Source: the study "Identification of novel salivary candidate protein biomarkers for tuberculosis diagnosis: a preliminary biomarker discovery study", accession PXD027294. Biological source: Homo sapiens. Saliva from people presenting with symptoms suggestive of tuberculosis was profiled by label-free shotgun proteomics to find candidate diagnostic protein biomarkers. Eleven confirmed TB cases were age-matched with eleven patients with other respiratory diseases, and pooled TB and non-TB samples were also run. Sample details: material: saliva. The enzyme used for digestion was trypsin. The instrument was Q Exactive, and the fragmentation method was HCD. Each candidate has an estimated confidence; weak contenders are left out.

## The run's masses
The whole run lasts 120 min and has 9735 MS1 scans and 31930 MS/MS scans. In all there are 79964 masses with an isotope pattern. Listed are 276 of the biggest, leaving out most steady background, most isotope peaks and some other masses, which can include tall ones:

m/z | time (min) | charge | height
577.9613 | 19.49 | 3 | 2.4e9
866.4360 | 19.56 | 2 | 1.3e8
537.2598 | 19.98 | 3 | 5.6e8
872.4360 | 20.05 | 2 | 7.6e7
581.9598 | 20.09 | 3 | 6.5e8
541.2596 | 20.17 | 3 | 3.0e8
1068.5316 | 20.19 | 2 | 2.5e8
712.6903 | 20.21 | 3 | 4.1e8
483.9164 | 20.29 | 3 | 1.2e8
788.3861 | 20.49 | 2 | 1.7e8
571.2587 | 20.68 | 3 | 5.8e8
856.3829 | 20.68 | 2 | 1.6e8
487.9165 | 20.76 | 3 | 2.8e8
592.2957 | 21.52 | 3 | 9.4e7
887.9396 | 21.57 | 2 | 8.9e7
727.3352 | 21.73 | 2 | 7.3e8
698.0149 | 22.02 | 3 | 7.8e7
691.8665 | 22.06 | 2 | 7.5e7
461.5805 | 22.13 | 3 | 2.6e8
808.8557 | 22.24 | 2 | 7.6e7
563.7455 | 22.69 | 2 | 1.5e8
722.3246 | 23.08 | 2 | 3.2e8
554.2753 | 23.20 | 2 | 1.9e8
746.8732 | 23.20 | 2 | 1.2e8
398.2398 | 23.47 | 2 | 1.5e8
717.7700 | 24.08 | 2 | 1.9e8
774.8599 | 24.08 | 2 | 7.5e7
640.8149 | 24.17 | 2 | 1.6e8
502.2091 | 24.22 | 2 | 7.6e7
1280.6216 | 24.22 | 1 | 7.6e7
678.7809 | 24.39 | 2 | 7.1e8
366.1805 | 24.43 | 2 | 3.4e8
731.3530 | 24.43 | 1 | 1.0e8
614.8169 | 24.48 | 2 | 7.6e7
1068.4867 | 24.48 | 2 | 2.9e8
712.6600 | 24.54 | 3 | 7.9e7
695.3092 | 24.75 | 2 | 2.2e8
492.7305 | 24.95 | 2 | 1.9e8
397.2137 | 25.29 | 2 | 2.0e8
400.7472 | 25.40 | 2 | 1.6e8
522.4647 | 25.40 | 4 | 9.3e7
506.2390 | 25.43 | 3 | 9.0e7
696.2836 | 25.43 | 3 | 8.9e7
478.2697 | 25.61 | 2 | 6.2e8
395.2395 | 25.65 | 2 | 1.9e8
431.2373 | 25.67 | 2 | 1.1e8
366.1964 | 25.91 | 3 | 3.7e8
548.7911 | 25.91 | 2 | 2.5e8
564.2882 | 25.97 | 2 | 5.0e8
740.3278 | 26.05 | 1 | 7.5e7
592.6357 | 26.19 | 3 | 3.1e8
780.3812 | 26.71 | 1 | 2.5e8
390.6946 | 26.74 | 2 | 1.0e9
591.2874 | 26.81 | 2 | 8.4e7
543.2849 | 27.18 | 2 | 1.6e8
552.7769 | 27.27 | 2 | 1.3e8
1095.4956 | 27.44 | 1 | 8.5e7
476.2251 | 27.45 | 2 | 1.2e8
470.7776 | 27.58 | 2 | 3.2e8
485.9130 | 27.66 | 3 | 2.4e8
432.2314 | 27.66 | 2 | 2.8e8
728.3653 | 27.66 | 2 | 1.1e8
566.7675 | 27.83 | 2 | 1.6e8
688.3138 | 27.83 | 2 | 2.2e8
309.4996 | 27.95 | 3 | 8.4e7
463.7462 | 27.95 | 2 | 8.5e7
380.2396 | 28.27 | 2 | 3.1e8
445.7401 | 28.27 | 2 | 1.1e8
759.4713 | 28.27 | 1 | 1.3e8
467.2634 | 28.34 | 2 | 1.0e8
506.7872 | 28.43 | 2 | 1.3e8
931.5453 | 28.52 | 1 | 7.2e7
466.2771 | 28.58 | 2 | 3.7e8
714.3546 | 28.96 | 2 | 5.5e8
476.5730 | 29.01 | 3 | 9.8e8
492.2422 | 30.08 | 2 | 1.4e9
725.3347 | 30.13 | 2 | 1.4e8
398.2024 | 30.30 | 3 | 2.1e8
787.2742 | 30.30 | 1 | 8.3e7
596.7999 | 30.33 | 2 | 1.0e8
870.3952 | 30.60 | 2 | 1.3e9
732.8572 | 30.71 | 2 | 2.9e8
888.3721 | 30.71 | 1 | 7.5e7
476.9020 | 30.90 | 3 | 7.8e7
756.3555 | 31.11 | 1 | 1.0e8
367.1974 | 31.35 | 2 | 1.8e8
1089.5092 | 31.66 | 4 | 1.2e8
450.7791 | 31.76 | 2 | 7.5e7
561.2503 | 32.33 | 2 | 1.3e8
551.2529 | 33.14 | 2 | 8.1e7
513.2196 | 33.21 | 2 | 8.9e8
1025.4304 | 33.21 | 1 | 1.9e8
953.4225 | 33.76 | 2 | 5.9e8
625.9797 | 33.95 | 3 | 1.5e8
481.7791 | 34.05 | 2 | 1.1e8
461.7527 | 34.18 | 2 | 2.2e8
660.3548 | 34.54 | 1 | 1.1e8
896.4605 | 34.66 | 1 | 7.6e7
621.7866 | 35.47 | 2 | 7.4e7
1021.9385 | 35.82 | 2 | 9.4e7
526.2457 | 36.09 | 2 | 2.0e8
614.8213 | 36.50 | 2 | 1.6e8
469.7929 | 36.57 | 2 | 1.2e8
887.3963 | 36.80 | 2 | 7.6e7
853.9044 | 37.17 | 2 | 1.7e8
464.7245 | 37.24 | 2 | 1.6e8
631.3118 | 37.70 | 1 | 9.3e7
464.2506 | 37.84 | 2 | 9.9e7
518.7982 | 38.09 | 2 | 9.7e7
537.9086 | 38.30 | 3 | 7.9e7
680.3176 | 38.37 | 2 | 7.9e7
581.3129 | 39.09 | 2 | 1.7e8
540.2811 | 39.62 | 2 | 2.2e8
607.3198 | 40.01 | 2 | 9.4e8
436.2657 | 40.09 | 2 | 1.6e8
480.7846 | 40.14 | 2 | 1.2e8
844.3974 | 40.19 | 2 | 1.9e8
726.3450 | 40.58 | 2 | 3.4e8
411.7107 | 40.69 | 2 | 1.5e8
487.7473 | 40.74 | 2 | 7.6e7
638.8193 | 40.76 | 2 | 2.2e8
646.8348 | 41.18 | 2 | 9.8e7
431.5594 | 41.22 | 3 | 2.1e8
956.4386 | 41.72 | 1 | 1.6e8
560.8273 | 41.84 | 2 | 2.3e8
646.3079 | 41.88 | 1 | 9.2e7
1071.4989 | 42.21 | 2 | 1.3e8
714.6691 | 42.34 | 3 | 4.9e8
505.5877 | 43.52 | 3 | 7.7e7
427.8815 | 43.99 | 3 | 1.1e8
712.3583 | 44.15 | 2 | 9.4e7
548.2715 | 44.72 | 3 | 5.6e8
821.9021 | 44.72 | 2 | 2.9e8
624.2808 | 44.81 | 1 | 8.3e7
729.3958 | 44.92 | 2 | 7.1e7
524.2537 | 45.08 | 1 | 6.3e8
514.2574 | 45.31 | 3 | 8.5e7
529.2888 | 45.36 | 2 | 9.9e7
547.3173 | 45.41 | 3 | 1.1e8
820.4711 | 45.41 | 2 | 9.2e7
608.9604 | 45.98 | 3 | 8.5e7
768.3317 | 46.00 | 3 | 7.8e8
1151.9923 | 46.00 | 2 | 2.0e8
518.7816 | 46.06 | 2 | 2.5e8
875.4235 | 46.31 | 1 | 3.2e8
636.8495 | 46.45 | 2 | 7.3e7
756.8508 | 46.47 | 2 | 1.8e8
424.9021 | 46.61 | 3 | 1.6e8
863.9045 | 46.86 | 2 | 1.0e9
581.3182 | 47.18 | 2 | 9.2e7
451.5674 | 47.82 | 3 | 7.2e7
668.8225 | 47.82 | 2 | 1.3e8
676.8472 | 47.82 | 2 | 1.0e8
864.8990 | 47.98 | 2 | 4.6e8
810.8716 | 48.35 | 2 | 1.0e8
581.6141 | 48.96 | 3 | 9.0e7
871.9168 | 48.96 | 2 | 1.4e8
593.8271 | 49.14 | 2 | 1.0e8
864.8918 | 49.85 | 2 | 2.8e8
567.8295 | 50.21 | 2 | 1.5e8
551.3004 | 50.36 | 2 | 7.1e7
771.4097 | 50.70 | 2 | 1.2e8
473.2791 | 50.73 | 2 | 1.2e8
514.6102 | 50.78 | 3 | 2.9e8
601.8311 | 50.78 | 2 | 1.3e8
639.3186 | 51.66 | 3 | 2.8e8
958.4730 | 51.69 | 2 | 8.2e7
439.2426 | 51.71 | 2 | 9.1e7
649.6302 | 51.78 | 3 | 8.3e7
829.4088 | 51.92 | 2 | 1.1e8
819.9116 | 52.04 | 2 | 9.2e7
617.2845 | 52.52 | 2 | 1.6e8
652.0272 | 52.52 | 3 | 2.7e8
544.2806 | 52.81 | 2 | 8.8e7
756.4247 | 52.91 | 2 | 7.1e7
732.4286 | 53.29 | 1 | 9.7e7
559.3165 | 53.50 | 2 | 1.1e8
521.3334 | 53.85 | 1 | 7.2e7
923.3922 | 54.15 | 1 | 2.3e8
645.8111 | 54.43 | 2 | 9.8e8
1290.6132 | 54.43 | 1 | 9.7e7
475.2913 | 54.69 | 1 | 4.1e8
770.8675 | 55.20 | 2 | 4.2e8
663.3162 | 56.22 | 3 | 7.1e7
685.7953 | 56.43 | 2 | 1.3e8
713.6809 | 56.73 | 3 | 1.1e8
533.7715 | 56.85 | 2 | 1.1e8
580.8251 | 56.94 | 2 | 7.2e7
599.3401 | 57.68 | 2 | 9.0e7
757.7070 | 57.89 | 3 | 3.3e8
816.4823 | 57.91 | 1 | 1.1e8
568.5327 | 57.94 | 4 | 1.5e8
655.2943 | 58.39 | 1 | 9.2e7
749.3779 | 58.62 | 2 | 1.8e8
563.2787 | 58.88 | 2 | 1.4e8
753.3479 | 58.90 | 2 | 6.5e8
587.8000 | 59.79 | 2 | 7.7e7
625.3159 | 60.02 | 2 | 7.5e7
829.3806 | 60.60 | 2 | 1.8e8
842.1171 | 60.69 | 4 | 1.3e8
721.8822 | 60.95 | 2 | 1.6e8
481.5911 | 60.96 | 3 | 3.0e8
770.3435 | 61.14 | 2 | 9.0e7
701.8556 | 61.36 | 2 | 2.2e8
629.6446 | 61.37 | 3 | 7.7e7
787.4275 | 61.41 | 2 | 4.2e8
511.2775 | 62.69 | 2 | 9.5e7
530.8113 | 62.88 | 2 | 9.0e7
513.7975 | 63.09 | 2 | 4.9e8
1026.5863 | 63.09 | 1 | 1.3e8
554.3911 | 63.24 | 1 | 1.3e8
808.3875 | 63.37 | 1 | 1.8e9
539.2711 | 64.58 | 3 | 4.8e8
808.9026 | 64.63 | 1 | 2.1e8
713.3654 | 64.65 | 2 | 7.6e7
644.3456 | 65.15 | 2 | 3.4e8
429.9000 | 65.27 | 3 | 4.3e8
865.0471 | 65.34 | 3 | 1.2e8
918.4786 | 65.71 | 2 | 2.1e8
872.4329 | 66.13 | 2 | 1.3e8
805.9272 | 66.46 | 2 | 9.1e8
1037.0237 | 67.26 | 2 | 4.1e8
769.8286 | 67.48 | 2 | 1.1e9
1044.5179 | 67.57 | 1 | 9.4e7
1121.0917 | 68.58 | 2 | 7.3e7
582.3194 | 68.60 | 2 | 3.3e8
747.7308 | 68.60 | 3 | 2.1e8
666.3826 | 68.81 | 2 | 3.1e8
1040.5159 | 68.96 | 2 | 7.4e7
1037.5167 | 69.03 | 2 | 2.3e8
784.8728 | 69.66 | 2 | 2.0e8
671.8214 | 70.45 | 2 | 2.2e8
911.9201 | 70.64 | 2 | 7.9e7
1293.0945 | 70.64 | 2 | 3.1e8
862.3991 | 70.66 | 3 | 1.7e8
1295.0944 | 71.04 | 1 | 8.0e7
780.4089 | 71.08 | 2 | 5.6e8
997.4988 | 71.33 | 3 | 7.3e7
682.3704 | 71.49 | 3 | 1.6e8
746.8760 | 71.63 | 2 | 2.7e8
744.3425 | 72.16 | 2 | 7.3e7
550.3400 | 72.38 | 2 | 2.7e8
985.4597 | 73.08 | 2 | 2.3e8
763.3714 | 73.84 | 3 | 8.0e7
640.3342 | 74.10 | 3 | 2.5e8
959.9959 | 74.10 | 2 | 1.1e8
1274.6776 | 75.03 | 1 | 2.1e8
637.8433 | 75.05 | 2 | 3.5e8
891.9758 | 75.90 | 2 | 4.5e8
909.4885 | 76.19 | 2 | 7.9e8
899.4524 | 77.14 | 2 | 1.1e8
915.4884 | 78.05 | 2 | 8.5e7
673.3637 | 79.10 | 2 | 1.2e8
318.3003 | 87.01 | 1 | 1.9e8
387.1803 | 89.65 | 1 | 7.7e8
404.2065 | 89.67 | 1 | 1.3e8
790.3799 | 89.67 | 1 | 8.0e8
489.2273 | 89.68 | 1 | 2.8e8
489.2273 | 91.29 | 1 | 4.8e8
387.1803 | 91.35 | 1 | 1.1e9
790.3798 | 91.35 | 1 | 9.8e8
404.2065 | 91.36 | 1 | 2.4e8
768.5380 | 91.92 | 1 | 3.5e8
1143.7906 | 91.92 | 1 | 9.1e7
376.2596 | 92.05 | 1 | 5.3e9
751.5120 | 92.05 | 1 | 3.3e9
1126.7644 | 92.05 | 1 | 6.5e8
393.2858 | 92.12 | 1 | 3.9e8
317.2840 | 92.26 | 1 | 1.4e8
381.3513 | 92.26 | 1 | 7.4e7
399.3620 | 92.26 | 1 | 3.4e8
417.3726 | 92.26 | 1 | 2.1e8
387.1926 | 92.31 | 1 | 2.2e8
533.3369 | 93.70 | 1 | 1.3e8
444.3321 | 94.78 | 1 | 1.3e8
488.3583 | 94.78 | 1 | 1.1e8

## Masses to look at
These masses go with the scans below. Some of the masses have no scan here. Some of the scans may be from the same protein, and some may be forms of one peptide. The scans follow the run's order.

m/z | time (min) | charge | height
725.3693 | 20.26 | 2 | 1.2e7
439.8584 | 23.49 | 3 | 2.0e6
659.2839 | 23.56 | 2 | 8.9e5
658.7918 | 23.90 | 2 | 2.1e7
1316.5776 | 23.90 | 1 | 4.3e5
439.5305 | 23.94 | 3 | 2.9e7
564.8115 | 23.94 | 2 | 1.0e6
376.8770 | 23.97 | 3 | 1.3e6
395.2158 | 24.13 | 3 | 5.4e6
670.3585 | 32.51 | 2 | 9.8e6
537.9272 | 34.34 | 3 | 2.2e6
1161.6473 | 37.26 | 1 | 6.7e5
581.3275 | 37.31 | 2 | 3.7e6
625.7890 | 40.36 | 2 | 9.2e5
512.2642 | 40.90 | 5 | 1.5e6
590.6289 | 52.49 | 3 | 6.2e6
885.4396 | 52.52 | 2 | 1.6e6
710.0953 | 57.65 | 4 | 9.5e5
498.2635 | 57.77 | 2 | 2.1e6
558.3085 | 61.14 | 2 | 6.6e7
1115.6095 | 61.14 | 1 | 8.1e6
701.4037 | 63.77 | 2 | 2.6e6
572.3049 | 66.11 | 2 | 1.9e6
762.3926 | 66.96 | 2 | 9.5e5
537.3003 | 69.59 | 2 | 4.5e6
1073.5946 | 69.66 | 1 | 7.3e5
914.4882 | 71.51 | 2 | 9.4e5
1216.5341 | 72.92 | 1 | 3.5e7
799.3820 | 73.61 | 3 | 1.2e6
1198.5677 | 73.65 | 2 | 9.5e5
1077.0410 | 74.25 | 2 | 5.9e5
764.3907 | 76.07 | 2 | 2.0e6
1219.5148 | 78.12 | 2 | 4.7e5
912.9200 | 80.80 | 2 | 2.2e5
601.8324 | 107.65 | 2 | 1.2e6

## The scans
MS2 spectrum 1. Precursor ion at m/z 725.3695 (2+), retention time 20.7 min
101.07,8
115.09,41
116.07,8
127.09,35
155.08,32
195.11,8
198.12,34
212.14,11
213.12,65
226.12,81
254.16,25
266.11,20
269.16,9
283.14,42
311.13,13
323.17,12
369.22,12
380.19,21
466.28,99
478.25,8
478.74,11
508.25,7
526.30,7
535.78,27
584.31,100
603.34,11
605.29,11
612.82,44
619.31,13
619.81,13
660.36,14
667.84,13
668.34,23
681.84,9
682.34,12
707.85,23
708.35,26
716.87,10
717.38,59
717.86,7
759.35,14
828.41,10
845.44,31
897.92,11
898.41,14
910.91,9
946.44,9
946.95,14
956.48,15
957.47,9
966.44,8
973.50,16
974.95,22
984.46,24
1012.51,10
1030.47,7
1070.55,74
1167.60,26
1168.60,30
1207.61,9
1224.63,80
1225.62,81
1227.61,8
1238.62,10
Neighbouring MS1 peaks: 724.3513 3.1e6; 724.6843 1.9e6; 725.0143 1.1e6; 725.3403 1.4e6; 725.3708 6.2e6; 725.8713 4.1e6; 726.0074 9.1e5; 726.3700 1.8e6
Labelled peaks: no assignments
Best candidate: unassigned

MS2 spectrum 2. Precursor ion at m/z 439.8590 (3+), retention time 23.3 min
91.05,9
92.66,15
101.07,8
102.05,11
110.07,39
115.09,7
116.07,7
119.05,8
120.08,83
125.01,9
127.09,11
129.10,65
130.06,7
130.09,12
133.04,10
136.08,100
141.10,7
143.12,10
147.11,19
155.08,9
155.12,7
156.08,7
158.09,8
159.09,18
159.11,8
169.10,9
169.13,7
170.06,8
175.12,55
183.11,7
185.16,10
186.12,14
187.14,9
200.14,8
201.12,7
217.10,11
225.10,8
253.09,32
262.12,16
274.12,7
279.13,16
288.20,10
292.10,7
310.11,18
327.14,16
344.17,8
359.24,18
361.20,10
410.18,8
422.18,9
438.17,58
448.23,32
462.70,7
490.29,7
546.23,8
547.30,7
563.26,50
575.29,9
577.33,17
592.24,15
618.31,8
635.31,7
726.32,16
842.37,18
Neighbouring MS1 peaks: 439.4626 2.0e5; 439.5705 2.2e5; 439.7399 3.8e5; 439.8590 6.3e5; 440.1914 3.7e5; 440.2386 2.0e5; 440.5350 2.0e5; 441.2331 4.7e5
Labelled peaks:
| m/z | ion |
|---|---|
| 175.12 | y1+ |
| 361.20 | y2+ |
| 448.23 | y3+ |
| 563.26 | y4+ |
| 726.32 | y5+ |
| 253.09 | b2+ |
| 310.11 | b3+ |
| 438.17 | b4+ |
| 592.24 | b6+ |
| 158.09 | y1-NH3+ |
| 344.17 | y2-NH3+ |
| 546.23 | y4-NH3+ |
| 292.10 | b3-H2O+ |
| 225.10 | a2+ |
| 410.18 | a4+ |
| 127.09 | internal PG-CO |
| 155.08 | internal PG |
| 274.12 | internal SW |
| 101.07 | imm Q |
| 110.07 | imm H |
| 136.08 | imm Y |
| 159.09 | imm W |
Best candidate: DHGQPGYN[+0.9840]SWR, 99%
From: Lactoperoxidase (LPO, P22079)

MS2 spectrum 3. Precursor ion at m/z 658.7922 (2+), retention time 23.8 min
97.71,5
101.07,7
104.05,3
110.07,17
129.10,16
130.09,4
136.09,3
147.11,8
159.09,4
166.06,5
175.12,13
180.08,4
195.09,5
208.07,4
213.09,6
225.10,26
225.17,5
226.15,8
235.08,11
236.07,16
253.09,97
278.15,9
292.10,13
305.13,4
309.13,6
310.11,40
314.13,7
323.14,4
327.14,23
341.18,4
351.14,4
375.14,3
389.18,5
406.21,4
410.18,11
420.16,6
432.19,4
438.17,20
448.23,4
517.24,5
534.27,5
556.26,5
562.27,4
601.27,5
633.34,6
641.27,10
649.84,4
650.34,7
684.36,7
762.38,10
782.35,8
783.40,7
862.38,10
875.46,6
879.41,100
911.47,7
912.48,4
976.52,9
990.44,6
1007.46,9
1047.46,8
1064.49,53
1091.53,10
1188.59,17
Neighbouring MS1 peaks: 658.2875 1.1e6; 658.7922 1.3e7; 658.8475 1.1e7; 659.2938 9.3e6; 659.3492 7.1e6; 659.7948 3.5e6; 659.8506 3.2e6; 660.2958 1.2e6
Against scan 2, the neutral mass is about 0.99 Da lighter. Recurring here: scan 2's b2+, b3+, b4+, y1+ and y3+. Moved by the same mass: scan 2's y4+ to 562.27.
Labelled peaks:
| m/z | ion |
|---|---|
| 175.12 | y1+ |
| 448.23 | y3+ |
| 562.27 | y4+ |
| 782.35 | y6+ |
| 879.41 | y7+ |
| 1007.46 | y8+ |
| 1064.49 | y9+ |
| 601.27 | y10++ |
| 253.09 | b2+ |
| 310.11 | b3+ |
| 438.17 | b4+ |
| 862.38 | y7-NH3+ |
| 990.44 | y8-NH3+ |
| 1047.46 | y9-NH3+ |
| 235.08 | b2-H2O+ |
| 292.10 | b3-H2O+ |
| 420.16 | b4-H2O+ |
| 225.10 | a2+ |
| 410.18 | a4+ |
| 195.09 | internal HG |
| 323.14 | internal HGQ |
| 432.19 | internal PGYN |
| 101.07 | imm Q |
| 110.07 | imm H |
| 159.09 | imm W |
Best candidate: DHGQPGYNSWR, 99%
From: Lactoperoxidase (LPO, P22079)
Further peaks fit a co-eluting peptide: KPDTIEVQQMK/2 at m/z 658.85, with y1+ 147.11, b2+ 226.15, y2+ 278.15, b3+ 341.18, y3+ 406.21, y4+ 534.27, y5+ 633.34, b6+ 684.36, y6+ 762.38, y7+ 875.46, y9+ 1091.53, y10+ 1188.59

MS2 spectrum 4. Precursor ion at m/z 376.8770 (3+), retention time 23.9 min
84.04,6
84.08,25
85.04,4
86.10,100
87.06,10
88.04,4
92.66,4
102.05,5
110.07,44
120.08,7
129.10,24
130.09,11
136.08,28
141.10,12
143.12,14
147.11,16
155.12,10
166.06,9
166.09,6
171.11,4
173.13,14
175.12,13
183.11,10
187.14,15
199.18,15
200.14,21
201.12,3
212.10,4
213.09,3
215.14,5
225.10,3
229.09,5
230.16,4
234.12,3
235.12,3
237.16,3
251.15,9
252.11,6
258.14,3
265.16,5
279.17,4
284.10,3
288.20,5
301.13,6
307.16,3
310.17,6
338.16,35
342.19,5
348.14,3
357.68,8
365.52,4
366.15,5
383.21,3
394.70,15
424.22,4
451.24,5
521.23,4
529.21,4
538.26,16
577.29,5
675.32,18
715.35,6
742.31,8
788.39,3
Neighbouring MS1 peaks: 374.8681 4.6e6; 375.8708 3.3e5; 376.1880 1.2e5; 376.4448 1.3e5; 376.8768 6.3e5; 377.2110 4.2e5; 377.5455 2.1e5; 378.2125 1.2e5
Labelled peaks:
| m/z | ion |
|---|---|
| 147.11 | y1+ |
| 310.17 | y2+ |
| 424.22 | y3+ |
| 538.26 | y4+ |
| 675.32 | y5+ |
| 338.16 | y5++ |
| 394.70 | y6++ |
| 451.24 | y7++ |
| 129.10 | y1-H2O+ |
| 130.09 | y1-NH3+ |
| 521.23 | y4-NH3+ |
| 87.06 | a1+ |
| 200.14 | a2+ |
| 229.09 | internal NN |
| 251.15 | internal IH |
| 252.11 | internal HN |
| 366.15 | internal HNN |
| 529.21 | internal HNNY |
| 84.08 | imm K-NH3 |
| 86.10 | imm L/I |
| 110.07 | imm H |
| 136.08 | imm Y |
Best candidate: NILIHNNYK, 99%
From: Transmembrane protease serine 11D (TMPRSS11D, O60235)

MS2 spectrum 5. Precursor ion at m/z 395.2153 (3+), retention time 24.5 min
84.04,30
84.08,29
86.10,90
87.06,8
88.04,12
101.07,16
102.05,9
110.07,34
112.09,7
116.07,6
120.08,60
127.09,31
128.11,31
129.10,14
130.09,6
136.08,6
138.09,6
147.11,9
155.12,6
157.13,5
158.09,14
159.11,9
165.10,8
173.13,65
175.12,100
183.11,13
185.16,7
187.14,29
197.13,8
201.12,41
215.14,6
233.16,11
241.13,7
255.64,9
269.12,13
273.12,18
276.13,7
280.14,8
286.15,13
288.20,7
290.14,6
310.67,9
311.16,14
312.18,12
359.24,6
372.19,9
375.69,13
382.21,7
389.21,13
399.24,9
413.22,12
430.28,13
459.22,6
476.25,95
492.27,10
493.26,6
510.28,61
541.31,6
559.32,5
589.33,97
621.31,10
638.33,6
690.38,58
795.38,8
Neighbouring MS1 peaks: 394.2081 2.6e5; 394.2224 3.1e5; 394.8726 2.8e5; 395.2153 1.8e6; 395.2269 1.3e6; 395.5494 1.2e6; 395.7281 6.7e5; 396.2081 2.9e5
Labelled peaks:
| m/z | ion |
|---|---|
| 175.12 | y1+ |
| 312.18 | y2+ |
| 413.22 | y3+ |
| 510.28 | y4+ |
| 255.64 | y4++ |
| 638.33 | y5+ |
| 286.15 | b2+ |
| 399.24 | b3+ |
| 158.09 | y1-NH3+ |
| 492.27 | y4-H2O+ |
| 493.26 | y4-NH3+ |
| 621.31 | y5-NH3+ |
| 310.67 | y5-H2O++ |
| 311.16 | y5-NH3++ |
| 269.12 | b2-NH3+ |
| 382.21 | b3-NH3+ |
| 87.06 | a1+ |
| 389.21 | parent-H2O+++ |
| 84.04 | imm Q-NH3 |
| 86.10 | imm L/I |
| 101.07 | imm Q |
| 110.07 | imm H |
| 112.09 | imm R-NH3 |
| 120.08 | imm F |
Best candidate: NK[+43.0058]LFQPTHR, 75%; alternatively [+43.0058]-NKLFQPTHR, 10%
The peaks do not settle the modification site.
From: Lactoperoxidase (LPO, P22079)

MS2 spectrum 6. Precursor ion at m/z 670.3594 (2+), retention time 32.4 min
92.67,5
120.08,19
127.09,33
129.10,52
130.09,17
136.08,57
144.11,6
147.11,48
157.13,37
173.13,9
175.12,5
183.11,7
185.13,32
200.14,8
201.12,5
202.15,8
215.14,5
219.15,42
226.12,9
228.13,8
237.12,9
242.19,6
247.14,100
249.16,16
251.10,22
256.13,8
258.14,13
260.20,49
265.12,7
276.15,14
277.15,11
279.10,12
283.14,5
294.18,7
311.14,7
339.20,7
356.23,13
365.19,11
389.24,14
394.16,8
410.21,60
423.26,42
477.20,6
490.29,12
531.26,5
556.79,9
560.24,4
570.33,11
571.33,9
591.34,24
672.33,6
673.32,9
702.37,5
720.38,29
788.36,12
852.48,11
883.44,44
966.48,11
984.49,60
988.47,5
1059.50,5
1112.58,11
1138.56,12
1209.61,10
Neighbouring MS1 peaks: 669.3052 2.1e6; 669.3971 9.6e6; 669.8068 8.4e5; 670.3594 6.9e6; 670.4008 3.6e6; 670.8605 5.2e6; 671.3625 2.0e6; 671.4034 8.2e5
Labelled peaks:
| m/z | ion |
|---|---|
| 147.11 | y1+ |
| 276.15 | y2+ |
| 389.24 | y3+ |
| 490.29 | y4+ |
| 591.34 | y5+ |
| 720.38 | y6+ |
| 883.44 | y7+ |
| 984.49 | y8+ |
| 185.13 | b2+ |
| 356.23 | b3+ |
| 129.10 | y1-H2O+ |
| 130.09 | y1-NH3+ |
| 258.14 | y2-H2O+ |
| 702.37 | y6-H2O+ |
| 966.48 | y8-H2O+ |
| 1138.56 | y9-NH3+ |
| 339.20 | b3-NH3+ |
| 157.13 | a2+ |
| 394.16 | internal TYE |
| 136.08 | imm Y |
Best candidate: LAK[+43.0058]TYETTLEK, 60%; alternatively [+43.0058]-LAKTYETTLEK, 30%
The peaks do not settle the modification site.
From: Albumin (ALB, P02768)

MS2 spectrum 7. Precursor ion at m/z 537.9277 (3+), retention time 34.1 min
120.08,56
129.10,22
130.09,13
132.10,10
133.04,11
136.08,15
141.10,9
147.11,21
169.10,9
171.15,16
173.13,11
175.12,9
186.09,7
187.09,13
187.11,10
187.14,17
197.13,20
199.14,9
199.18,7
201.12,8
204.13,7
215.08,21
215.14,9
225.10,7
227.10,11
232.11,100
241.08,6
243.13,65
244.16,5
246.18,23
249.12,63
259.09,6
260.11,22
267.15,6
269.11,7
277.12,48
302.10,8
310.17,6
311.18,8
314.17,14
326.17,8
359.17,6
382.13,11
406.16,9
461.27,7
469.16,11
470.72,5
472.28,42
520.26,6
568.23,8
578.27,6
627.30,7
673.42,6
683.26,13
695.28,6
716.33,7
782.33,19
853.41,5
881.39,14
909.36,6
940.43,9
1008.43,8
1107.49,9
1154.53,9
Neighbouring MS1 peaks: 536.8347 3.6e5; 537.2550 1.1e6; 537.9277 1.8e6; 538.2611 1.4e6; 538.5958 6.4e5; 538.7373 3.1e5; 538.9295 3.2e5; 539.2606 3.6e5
Labelled peaks:
| m/z | ion |
|---|---|
| 147.11 | y1+ |
| 246.18 | y2+ |
| 472.28 | y4+ |
| 853.41 | y7+ |
| 940.43 | y8+ |
| 470.72 | y8++ |
| 520.26 | y9++ |
| 1154.53 | y10+ |
| 627.30 | y11++ |
| 260.11 | b2+ |
| 359.17 | b3+ |
| 129.10 | y1-H2O+ |
| 130.09 | y1-NH3+ |
| 133.04 | a1+ |
| 232.11 | a2+ |
| 314.17 | internal VVD |
| 326.17 | internal PEV |
| 382.13 | internal HED |
| 469.16 | internal SHED |
Best candidate: C[+57.0215]VVVDVSHEDPEVK, 99%
From: Immunoglobulin gamma-1 heavy chain (P0DOX5) (or a close relative)

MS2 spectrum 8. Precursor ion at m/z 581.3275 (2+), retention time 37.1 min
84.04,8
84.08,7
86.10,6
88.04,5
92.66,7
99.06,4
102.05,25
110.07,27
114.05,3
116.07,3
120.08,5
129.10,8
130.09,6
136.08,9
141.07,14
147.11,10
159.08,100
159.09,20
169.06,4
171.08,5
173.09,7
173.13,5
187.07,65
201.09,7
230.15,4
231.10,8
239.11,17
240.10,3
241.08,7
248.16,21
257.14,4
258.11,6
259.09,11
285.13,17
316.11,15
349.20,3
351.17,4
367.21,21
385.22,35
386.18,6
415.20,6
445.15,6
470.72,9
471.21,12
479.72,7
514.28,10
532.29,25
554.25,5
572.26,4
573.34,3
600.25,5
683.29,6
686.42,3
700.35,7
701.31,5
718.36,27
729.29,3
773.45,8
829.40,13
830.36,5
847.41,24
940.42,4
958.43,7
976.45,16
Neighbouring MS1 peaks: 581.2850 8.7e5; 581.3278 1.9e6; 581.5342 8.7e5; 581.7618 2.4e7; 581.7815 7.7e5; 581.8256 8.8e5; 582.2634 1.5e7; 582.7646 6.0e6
Labelled peaks:
| m/z | ion |
|---|---|
| 147.11 | y1+ |
| 573.34 | y6+ |
| 686.42 | y7+ |
| 773.45 | y8+ |
| 129.10 | y1-H2O+ |
| 130.09 | y1-NH3+ |
| 171.08 | b2-H2O+ |
| 258.11 | b3-H2O+ |
| 84.04 | imm Q-NH3 |
| 84.08 | imm K-NH3 |
| 86.10 | imm L/I |
Best candidate: STSLSLAQVGAK, 85%
From: Serpin B5 (SERPINB5, P36952)

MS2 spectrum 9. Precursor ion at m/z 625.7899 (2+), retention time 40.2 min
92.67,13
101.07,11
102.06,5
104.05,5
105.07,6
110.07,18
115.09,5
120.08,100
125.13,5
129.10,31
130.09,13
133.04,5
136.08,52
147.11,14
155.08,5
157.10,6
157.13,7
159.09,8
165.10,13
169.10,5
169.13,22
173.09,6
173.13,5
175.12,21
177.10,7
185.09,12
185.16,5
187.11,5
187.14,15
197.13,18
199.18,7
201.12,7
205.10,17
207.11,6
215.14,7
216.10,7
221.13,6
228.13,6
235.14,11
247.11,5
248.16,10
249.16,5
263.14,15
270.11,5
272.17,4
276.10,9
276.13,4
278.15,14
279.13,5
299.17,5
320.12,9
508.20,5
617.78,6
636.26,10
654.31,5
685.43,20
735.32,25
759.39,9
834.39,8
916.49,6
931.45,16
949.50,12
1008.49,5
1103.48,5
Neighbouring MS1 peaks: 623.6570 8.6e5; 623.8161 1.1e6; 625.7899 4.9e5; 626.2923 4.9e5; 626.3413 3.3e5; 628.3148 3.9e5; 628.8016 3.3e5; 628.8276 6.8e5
Labelled peaks:
| m/z | ion |
|---|---|
| 147.11 | y1+ |
| 278.15 | y2+ |
| 508.20 | y4+ |
| 636.26 | y5+ |
| 735.32 | y6+ |
| 834.39 | y7+ |
| 931.45 | y8+ |
| 205.10 | b2+ |
| 320.12 | b3+ |
| 129.10 | y1-H2O+ |
| 130.09 | y1-NH3+ |
| 177.10 | a2+ |
| 270.11 | internal GDP |
| 654.31 | internal PVVQS[+27.9949]D |
| 101.07 | imm Q |
| 104.05 | imm M |
| 120.08 | imm F |
Best candidate: FGDPVVQS[+27.9949]DMK, 90%
From: Heat shock 70 kDa protein 1A (HSPA1A, P0DMV8)

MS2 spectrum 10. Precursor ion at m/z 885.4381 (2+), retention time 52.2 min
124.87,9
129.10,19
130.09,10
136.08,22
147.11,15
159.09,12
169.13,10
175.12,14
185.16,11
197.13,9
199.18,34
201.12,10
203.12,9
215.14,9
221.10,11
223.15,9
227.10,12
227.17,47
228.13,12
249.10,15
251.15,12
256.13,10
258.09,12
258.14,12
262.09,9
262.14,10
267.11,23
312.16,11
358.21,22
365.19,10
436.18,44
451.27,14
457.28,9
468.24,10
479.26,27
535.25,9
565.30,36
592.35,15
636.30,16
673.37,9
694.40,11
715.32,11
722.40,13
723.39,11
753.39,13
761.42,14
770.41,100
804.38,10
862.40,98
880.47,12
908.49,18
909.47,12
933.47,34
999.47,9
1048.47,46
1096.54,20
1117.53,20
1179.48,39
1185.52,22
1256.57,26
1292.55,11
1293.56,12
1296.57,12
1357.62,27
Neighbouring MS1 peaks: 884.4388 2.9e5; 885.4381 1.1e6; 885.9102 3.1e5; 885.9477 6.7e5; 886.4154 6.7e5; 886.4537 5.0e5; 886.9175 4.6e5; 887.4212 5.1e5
Labelled peaks:
| m/z | ion |
|---|---|
| 147.11 | y1+ |
| 436.18 | y3+ |
| 535.25 | y4+ |
| 636.30 | y5+ |
| 862.40 | y7+ |
| 1048.47 | y8+ |
| 1185.52 | y9+ |
| 227.17 | b2+ |
| 358.21 | b3+ |
| 457.28 | b4+ |
| 722.40 | b6+ |
| 908.49 | b7+ |
| 129.10 | y1-H2O+ |
| 130.09 | y1-NH3+ |
| 258.14 | y2-H2O+ |
| 1296.57 | y10-NH3+ |
| 1117.53 | b9-NH3+ |
| 199.18 | a2+ |
| 694.40 | a6+ |
| 365.19 | internal VQH |
| 159.09 | imm W |
Best candidate: LIMVQHWPETVC[+57.0215]EK, 99%
From: Ribonuclease T2 (RNASET2, O00584)

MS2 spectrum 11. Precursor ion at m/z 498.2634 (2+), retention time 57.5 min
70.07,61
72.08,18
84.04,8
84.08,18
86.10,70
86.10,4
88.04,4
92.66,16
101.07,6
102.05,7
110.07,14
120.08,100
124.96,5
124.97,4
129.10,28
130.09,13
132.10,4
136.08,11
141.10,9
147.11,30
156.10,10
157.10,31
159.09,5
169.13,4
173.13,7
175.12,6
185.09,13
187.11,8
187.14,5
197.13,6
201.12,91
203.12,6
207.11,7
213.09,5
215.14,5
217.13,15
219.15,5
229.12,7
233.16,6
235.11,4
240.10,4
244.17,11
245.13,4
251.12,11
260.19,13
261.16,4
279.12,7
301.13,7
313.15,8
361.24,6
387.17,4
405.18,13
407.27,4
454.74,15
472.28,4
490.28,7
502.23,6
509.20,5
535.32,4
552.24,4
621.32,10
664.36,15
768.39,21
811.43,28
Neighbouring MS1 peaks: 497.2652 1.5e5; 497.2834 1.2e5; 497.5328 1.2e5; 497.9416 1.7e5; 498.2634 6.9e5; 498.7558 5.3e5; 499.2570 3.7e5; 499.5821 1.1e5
Labelled peaks:
| m/z | ion |
|---|---|
| 147.11 | y1+ |
| 260.19 | y2+ |
| 407.27 | y3+ |
| 535.32 | y4+ |
| 664.36 | y5+ |
| 811.43 | y6+ |
| 454.74 | y7++ |
| 185.09 | b2+ |
| 129.10 | y1-H2O+ |
| 130.09 | y1-NH3+ |
| 157.10 | a2+ |
| 217.13 | internal PF-CO |
| 245.13 | internal PF |
| 387.17 | internal FEQ-H2O |
| 405.18 | internal FEQ |
| 502.23 | internal PFEQ |
| 70.07 | imm P |
| 84.04 | imm E-H2O |
| 84.08 | imm K-NH3 |
| 86.10 | imm L/I |
| 101.07 | imm Q |
| 102.05 | imm E |
| 120.08 | imm F |
Best candidate: SPFEQFLK, 99%
From: Protein FAM3D (FAM3D, Q96BQ1)

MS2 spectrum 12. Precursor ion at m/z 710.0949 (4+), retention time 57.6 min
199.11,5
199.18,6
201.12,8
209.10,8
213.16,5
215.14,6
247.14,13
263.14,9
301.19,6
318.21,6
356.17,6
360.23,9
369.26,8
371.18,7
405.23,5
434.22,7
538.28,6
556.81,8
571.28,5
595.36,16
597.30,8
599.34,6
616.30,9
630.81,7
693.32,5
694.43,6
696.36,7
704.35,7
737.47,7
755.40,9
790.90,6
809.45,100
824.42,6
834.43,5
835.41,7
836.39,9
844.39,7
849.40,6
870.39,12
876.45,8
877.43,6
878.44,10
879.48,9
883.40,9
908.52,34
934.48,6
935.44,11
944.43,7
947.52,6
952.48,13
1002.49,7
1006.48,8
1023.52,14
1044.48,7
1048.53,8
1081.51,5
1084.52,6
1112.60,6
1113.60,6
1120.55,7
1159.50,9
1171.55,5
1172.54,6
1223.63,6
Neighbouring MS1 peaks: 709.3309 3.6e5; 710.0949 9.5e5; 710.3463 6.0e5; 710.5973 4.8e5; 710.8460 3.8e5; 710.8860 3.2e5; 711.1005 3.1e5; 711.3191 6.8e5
Labelled peaks:
| m/z | ion |
|---|---|
| 318.21 | y2+ |
| 213.16 | b2+ |
| 369.26 | b3+ |
| 595.36 | b5+ |
| 694.43 | b6+ |
| 809.45 | b7+ |
| 405.23 | b7++ |
| 908.52 | b8+ |
| 836.39 | b14++ |
| 301.19 | y2-NH3+ |
| 883.40 | y14-NH3++ |
| 356.17 | internal AFH |
Best candidate: LVRPEVDVM[+15.9949]C[+57.0215]TAFHDNEETFLK[+43.0058]K, 30%
From: Albumin (ALB, P02768), if the peptide is right

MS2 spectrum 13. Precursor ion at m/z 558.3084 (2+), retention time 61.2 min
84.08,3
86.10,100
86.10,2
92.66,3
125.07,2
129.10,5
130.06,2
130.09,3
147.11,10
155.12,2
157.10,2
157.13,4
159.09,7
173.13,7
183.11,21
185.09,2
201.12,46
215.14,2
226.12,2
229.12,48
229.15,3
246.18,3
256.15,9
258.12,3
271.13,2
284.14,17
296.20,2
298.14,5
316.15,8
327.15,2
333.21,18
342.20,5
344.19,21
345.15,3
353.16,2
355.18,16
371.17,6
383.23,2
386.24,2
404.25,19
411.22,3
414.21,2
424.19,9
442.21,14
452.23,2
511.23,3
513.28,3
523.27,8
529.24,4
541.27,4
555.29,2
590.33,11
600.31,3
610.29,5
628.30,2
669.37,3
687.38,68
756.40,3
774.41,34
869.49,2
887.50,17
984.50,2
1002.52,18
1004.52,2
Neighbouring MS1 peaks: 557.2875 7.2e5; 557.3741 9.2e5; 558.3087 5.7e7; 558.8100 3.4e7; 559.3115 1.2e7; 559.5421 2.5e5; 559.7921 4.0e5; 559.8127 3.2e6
Labelled peaks:
| m/z | ion |
|---|---|
| 147.11 | y1+ |
| 246.18 | y2+ |
| 333.21 | y3+ |
| 404.25 | y4+ |
| 590.33 | y5+ |
| 687.38 | y6+ |
| 344.19 | y6++ |
| 774.41 | y7+ |
| 887.50 | y8+ |
| 1002.52 | y9+ |
| 229.12 | b2+ |
| 342.20 | b3+ |
| 129.10 | y1-H2O+ |
| 130.09 | y1-NH3+ |
| 229.15 | y2-NH3+ |
| 386.24 | y4-H2O+ |
| 669.37 | y6-H2O+ |
| 756.40 | y7-H2O+ |
| 869.49 | y8-H2O+ |
| 411.22 | b4-H2O+ |
| 201.12 | a2+ |
| 157.10 | internal SP-CO |
| 185.09 | internal SP |
| 256.15 | internal PW-CO |
| 258.12 | internal WA |
| 284.14 | internal PW |
| 298.14 | internal DLS-H2O |
| 316.15 | internal DLS |
| 327.15 | internal WAS-H2O |
| 345.15 | internal WAS |
| 353.16 | internal SPW-H2O |
| 355.18 | internal PWA |
| 371.17 | internal SPW |
| 442.21 | internal SPWA |
| 541.27 | internal PWASV |
| 84.08 | imm K-NH3 |
| 86.10 | imm L/I |
| 159.09 | imm W |
Best candidate: LDLSPWASVK, 99%
From: Lactoperoxidase (LPO, P22079)

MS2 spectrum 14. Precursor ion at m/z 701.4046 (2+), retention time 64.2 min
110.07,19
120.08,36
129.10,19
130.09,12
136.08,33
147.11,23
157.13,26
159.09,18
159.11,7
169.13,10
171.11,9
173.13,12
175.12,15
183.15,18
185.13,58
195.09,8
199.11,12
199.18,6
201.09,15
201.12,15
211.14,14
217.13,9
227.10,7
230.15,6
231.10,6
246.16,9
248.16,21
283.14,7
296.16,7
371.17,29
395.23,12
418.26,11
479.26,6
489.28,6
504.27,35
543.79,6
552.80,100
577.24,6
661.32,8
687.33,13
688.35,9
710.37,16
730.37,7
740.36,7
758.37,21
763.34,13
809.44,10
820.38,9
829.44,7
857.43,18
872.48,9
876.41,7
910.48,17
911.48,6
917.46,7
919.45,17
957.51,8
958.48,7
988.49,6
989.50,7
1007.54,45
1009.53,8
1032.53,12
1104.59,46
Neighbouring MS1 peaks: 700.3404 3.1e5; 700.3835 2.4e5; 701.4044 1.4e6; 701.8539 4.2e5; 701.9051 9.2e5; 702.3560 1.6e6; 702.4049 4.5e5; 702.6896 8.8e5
Labelled peaks:
| m/z | ion |
|---|---|
| 147.11 | y1+ |
| 248.16 | y2+ |
| 418.26 | y4+ |
| 710.37 | y6+ |
| 809.44 | y7+ |
| 910.48 | y8+ |
| 1007.54 | y9+ |
| 504.27 | y9++ |
| 1104.59 | y10+ |
| 552.80 | y10++ |
| 185.13 | b2+ |
| 129.10 | y1-H2O+ |
| 130.09 | y1-NH3+ |
| 230.15 | y2-H2O+ |
| 543.79 | y10-H2O++ |
| 157.13 | a2+ |
| 171.11 | internal AV |
| 173.13 | internal TV-CO |
| 183.15 | internal LP-CO |
| 199.11 | internal PT |
| 201.09 | internal EA |
| 201.12 | internal TV |
| 211.14 | internal LP |
| 296.16 | internal PPT |
| 395.23 | internal PPTV |
| 661.32 | internal PTVYEA |
| 687.33 | internal PPTVYE |
| 136.08 | imm Y |
Best candidate: LALPPTVYEAVTK, 99%
From: Glucose-6-phosphate 1-dehydrogenase (G6PD, P11413)

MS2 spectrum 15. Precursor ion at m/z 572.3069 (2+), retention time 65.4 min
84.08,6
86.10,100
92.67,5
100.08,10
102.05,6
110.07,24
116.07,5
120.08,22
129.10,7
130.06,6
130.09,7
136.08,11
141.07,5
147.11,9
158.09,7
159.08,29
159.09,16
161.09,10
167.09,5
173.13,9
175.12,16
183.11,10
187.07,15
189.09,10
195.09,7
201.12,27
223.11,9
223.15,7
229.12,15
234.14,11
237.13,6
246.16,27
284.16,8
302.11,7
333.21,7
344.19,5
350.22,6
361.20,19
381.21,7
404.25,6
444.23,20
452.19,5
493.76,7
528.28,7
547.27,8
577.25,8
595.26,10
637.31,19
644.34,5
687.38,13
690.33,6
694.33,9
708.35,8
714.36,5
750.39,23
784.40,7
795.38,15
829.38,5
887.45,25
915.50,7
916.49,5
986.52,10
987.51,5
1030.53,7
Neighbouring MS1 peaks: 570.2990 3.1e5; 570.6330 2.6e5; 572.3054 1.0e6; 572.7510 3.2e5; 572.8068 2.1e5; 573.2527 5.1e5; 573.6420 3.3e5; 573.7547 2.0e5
Against scan 13, this peptide measures about 28.00 Da heavier. Shared peaks include that scan's b2+, y1+, y3+, y4+, y6+ and y6++. Moved by the same mass: scan 13's y8+ to 915.50, y9+ to 1030.53.
Labelled peaks:
| m/z | ion |
|---|---|
| 147.11 | y1+ |
| 333.21 | y3+ |
| 404.25 | y4+ |
| 687.38 | y6+ |
| 344.19 | y6++ |
| 915.50 | y8+ |
| 1030.53 | y9+ |
| 229.12 | b2+ |
| 129.10 | y1-H2O+ |
| 130.09 | y1-NH3+ |
| 784.40 | y7-H2O+ |
| 201.12 | a2+ |
| 84.08 | imm K-NH3 |
| 86.10 | imm L/I |
| 159.09 | imm W |
Best candidate: LDLS[+27.9949]PWASVK, 75%
From: Lactoperoxidase (LPO, P22079), if the peptide is right

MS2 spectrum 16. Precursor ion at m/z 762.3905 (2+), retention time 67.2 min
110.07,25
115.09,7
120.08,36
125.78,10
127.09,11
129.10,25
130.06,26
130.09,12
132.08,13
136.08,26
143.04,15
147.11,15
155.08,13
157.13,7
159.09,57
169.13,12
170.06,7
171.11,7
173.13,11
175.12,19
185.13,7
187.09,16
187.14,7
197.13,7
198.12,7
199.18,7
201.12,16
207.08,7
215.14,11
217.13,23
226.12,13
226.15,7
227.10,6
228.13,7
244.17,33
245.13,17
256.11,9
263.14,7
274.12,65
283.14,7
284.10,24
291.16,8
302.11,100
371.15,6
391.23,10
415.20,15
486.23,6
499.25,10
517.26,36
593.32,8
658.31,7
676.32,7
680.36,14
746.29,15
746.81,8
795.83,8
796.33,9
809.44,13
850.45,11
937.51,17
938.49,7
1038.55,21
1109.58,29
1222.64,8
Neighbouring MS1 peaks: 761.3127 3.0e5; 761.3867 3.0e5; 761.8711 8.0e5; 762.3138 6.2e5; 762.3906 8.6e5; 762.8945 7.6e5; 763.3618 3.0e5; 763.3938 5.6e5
Labelled peaks:
| m/z | ion |
|---|---|
| 147.11 | y1+ |
| 244.17 | y2+ |
| 391.23 | y3+ |
| 593.32 | y5+ |
| 680.36 | y6+ |
| 1038.55 | y10+ |
| 1109.58 | y11+ |
| 302.11 | b2+ |
| 415.20 | b3+ |
| 486.23 | b4+ |
| 129.10 | y1-H2O+ |
| 130.09 | y1-NH3+ |
| 226.15 | y2-H2O+ |
| 284.10 | b2-H2O+ |
| 274.12 | a2+ |
| 157.13 | internal IA-CO |
| 171.11 | internal GI |
| 173.13 | internal IS-CO |
| 185.13 | internal IA |
| 201.12 | internal IS |
| 217.13 | internal FP-CO |
| 245.13 | internal FP |
| 120.08 | imm F |
| 159.09 | imm W |
Best candidate: DWIATSGISTTFPK, 99%
From: Transmembrane protease serine 11D (TMPRSS11D, O60235)

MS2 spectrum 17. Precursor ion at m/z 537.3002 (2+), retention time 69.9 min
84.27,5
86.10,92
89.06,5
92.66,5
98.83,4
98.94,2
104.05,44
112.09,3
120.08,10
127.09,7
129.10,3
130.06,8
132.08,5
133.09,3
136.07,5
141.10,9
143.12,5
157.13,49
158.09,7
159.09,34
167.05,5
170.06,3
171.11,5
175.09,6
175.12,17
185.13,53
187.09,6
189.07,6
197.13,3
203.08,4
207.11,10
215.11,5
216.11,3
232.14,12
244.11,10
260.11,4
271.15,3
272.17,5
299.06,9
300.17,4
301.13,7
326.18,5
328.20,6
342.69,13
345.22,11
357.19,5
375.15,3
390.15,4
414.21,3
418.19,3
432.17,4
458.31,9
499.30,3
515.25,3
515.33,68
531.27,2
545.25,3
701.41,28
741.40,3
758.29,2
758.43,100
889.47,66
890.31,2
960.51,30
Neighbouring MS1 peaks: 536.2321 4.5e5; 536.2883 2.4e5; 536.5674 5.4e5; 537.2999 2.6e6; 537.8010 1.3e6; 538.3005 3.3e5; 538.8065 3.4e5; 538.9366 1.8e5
Labelled peaks:
| m/z | ion |
|---|---|
| 175.12 | y1+ |
| 232.14 | y2+ |
| 345.22 | y3+ |
| 458.31 | y4+ |
| 515.33 | y5+ |
| 701.41 | y6+ |
| 758.43 | y7+ |
| 889.47 | y8+ |
| 960.51 | y9+ |
| 185.13 | b2+ |
| 158.09 | y1-NH3+ |
| 215.11 | y2-NH3+ |
| 328.20 | y3-NH3+ |
| 342.69 | y6-NH3++ |
| 741.40 | y7-NH3+ |
| 157.13 | a2+ |
| 143.12 | internal GL-CO |
| 171.11 | internal GL |
| 175.09 | internal AM-CO |
| 189.07 | internal MG |
| 203.08 | internal AM |
| 216.11 | internal GW-CO |
| 244.11 | internal GW |
| 260.11 | internal AMG |
| 301.13 | internal GWG |
| 357.19 | internal WGL |
| 375.15 | internal MGW |
| 414.21 | internal GWGL |
| 432.17 | internal MGWG |
| 86.10 | imm L/I |
| 104.05 | imm M |
| 112.09 | imm R-NH3 |
| 159.09 | imm W |
Best candidate: LAMGWGLLGR, 99%
From: Neutrophil elastase (ELANE, P08246)

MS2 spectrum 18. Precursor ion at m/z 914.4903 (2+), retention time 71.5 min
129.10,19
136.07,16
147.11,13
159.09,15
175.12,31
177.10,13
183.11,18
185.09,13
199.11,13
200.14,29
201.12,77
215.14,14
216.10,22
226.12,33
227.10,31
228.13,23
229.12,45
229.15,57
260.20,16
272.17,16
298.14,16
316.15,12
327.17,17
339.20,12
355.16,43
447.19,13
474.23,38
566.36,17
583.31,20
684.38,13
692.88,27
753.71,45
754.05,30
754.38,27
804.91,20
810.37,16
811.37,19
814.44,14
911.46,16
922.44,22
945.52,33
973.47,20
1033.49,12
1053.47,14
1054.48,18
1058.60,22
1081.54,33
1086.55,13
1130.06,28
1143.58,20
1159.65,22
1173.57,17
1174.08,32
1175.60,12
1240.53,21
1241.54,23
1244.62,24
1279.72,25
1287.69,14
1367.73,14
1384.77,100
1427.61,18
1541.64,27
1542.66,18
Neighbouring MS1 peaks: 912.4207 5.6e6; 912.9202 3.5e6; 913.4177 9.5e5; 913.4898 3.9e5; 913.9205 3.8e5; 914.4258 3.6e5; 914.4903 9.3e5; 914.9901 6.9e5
Labelled peaks:
| m/z | ion |
|---|---|
| 147.11 | y1+ |
| 260.20 | y2+ |
| 945.52 | y8+ |
| 1058.60 | y9+ |
| 1159.65 | y10+ |
| 1287.69 | y11+ |
| 1384.77 | y12+ |
| 692.88 | y12++ |
| 229.12 | b2+ |
| 316.15 | b3+ |
| 129.10 | y1-H2O+ |
| 1367.73 | y12-NH3+ |
| 684.38 | y12-NH3++ |
| 298.14 | b3-H2O+ |
| 201.12 | a2+ |
| 327.17 | internal PQT |
Best candidate: DLSQPQTLEELNTVLK, 99%
From: Lactoperoxidase (LPO, P22079)

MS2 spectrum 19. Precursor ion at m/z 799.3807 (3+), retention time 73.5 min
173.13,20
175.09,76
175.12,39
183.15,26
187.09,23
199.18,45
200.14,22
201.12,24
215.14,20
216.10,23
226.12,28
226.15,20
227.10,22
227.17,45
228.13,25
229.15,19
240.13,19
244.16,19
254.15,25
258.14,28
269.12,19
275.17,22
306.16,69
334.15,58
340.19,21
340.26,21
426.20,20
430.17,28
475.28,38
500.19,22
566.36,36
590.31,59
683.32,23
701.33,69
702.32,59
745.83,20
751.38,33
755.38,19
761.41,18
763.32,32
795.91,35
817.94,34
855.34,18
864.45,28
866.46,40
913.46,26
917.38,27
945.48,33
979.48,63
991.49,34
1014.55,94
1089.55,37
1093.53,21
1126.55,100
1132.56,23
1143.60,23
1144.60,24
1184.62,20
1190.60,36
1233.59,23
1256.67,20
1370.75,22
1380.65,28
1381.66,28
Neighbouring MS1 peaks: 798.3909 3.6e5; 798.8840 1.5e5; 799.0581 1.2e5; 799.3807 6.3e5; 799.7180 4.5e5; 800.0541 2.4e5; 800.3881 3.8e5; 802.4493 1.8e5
Labelled peaks:
| m/z | ion |
|---|---|
| 275.17 | y2+ |
| 475.28 | y4+ |
| 590.31 | y5+ |
| 761.41 | y6+ |
| 1132.56 | y9+ |
| 1233.59 | y10+ |
| 334.15 | b2+ |
| 763.32 | b5+ |
| 917.38 | b7+ |
| 258.14 | y2-NH3+ |
| 306.16 | a2+ |
Best candidate: FWWENPGVFTNEQK[+43.0058]DSLQK, 90%
From: Lactoperoxidase (LPO, P22079)

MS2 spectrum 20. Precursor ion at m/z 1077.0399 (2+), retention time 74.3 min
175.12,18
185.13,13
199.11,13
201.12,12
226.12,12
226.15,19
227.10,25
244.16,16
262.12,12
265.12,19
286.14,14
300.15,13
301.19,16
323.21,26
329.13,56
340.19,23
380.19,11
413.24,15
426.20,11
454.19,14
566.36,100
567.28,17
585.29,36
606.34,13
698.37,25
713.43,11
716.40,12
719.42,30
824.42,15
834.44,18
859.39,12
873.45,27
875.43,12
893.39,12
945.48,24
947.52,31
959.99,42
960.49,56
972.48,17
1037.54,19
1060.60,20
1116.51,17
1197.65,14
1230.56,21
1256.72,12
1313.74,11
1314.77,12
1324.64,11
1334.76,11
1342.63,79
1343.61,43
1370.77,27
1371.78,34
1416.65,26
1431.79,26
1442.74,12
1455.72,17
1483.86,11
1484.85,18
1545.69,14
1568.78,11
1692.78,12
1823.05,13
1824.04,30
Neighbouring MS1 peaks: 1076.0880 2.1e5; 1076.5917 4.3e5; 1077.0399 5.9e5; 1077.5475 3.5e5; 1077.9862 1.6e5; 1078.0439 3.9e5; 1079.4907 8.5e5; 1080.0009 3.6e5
Labelled peaks:
| m/z | ion |
|---|---|
| 301.19 | y3+ |
| 873.45 | y9+ |
| 1342.63 | y13+ |
| 1455.72 | y14+ |
| 1568.78 | y15+ |
| 286.14 | b3+ |
| 585.29 | b6+ |
| 698.37 | b7+ |
| 1037.54 | b10+ |
| 454.19 | b5-H2O+ |
| 567.28 | b6-H2O+ |
| 300.15 | internal LGE |
| 340.19 | internal LPE |
| 413.24 | internal LGEL |
Best candidate: S[+27.9949]GLGELILPENEPGSSIMPGK, 35%; alternatively [+27.9949]-SGLGELILPENEPGSSIMPGK, 5%
The peaks do not settle the modification site.
From: Fumarate hydratase, mitochondrial (FH, P07954), if the peptide is right

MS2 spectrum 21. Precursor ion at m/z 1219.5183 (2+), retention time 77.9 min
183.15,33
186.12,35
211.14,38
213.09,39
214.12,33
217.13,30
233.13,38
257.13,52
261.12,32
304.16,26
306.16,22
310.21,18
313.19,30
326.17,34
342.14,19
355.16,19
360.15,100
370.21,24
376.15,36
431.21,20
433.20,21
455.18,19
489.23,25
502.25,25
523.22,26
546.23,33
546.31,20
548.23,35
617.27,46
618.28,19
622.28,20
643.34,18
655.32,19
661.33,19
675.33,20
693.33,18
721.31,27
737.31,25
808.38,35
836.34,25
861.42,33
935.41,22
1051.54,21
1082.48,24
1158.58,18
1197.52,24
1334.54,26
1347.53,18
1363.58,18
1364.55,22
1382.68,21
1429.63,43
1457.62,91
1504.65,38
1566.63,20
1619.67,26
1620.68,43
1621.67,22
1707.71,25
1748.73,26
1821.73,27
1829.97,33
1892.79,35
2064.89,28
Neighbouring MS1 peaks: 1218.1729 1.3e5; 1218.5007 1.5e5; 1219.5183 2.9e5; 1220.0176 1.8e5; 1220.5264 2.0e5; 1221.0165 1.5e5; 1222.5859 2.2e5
Labelled peaks:
| m/z | ion |
|---|---|
| 721.31 | y6+ |
| 836.34 | y7+ |
| 935.41 | y8+ |
| 1082.48 | y9+ |
| 1197.52 | y10+ |
| 1457.62 | y12+ |
| 1620.68 | y13+ |
| 1707.71 | y14+ |
| 1892.79 | y16+ |
| 213.09 | b2+ |
| 360.15 | b3+ |
| 546.23 | b4+ |
| 617.27 | b5+ |
| 342.14 | b3-H2O+ |
| 376.15 | internal PYD |
| 431.21 | internal PFW |
| 622.28 | internal PYDFV |
| 737.31 | internal PYDFVD |
Best candidate: DPFWANSYPYDFVDC[+57.0215]S[+27.9949]AIDK, 85%
From: Lactoperoxidase (LPO, P22079)

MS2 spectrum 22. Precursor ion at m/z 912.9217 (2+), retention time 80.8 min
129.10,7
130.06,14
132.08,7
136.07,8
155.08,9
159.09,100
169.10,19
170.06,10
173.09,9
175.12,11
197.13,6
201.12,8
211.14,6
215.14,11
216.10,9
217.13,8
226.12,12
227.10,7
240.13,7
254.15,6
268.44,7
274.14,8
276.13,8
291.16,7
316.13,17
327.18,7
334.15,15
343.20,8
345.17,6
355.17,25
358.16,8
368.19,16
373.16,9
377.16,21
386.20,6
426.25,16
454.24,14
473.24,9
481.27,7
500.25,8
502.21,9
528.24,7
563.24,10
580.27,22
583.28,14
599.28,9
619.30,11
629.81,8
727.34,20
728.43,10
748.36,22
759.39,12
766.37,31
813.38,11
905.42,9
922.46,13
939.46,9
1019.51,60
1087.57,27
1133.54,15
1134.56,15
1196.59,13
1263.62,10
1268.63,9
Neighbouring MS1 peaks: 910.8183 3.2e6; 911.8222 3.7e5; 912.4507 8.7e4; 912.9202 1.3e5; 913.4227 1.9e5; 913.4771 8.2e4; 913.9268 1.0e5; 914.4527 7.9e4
Labelled peaks:
| m/z | ion |
|---|---|
| 619.30 | y5+ |
| 766.37 | y6+ |
| 922.46 | y8+ |
| 1019.51 | y9+ |
| 377.16 | b2+ |
| 563.24 | b3+ |
| 129.10 | y1-H2O+ |
| 386.20 | y3-H2O+ |
| 500.25 | y4-H2O+ |
| 748.36 | y6-H2O+ |
| 905.42 | y8-NH3+ |
| 254.15 | internal PGV |
| 368.19 | internal NPGV |
| 502.21 | internal WWE |
| 159.09 | imm W |
Best candidate: [+43.0058]-FWWENPGVFTNEQK, 40%
From: Lactoperoxidase (LPO, P22079), if the peptide is right

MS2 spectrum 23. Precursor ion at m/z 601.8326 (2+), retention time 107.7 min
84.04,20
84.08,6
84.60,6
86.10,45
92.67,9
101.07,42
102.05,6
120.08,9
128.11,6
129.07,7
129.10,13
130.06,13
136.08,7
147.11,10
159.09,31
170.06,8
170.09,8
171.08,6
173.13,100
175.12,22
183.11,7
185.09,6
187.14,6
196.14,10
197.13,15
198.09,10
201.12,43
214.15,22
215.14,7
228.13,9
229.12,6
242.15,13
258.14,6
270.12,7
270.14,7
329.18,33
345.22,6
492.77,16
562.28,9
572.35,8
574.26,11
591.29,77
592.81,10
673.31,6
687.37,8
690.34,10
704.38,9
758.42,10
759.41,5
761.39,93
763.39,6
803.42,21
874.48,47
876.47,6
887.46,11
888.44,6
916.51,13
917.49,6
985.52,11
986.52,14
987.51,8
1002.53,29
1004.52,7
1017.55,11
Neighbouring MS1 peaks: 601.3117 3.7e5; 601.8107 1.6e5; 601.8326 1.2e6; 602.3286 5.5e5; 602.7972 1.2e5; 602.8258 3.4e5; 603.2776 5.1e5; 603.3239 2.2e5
Labelled peaks: no assignments
Best candidate: unidentified

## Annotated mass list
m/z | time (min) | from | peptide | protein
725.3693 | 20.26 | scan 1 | not assigned | -
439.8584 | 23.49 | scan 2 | DHGQPGYN[+0.9840]SWR | LPO
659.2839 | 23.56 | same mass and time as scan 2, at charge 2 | DHGQPGYN[+0.9840]SWR | LPO
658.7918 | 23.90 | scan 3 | DHGQPGYNSWR | LPO
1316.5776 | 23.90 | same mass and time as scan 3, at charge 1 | DHGQPGYNSWR | LPO
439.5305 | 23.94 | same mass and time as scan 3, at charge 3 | DHGQPGYNSWR | LPO
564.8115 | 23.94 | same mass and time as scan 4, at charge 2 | NILIHNNYK | TMPRSS11D
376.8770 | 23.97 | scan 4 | NILIHNNYK | TMPRSS11D
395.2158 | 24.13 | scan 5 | NK[+43.0058]LFQPTHR (site uncertain) | LPO
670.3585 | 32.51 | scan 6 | LAK[+43.0058]TYETTLEK (site uncertain) | ALB
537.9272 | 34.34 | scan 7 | C[+57.0215]VVVDVSHEDPEVK | Immunoglobulin gamma-1 heavy chain (P0DOX5) (or a close relative)
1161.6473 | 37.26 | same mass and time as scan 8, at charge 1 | STSLSLAQVGAK | SERPINB5
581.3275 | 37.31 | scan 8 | STSLSLAQVGAK | SERPINB5
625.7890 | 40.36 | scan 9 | FGDPVVQS[+27.9949]DMK | HSPA1A
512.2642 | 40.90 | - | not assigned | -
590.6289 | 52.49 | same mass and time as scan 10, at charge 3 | LIMVQHWPETVC[+57.0215]EK | RNASET2
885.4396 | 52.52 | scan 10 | LIMVQHWPETVC[+57.0215]EK | RNASET2
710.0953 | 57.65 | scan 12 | LVRPEVDVM[+15.9949]C[+57.0215]TAFHDNEETFLK[+43.0058]K (only a guess) | ALB, if the peptide is right
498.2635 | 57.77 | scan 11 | SPFEQFLK | FAM3D
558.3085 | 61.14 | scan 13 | LDLSPWASVK | LPO
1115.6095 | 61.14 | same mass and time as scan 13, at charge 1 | LDLSPWASVK | LPO
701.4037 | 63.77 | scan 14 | LALPPTVYEAVTK | G6PD
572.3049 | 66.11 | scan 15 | LDLS[+27.9949]PWASVK (uncertain) | LPO, if the peptide is right
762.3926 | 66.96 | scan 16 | DWIATSGISTTFPK | TMPRSS11D
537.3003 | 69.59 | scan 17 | LAMGWGLLGR | ELANE
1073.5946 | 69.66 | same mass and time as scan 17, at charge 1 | LAMGWGLLGR | ELANE
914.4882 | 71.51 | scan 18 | DLSQPQTLEELNTVLK | LPO
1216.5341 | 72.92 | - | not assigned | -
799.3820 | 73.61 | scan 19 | FWWENPGVFTNEQK[+43.0058]DSLQK | LPO
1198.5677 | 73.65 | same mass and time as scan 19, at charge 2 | FWWENPGVFTNEQK[+43.0058]DSLQK | LPO
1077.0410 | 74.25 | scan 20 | S[+27.9949]GLGELILPENEPGSSIMPGK (only a guess) | FH, if the peptide is right
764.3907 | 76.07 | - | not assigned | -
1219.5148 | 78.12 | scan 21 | DPFWANSYPYDFVDC[+57.0215]S[+27.9949]AIDK | LPO
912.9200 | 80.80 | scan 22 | [+43.0058]-FWWENPGVFTNEQK (only a guess) | LPO, if the peptide is right
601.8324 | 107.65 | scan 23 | not assigned | -

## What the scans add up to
- Scans 2, 3, 5, 13, 18, 19 and 21: 6 peptides of Lactoperoxidase (LPO, P22079). These scans cover residues 536-544, 560-570, 574-589, 645-663 and 682-711 of its 712 residues. Scans 15 and 22 may belong here too.
- Scans 4 and 16: 2 peptides of Transmembrane protease serine 11D (TMPRSS11D, O60235). These scans cover residues 237-250 and 257-265 of its 418 residues.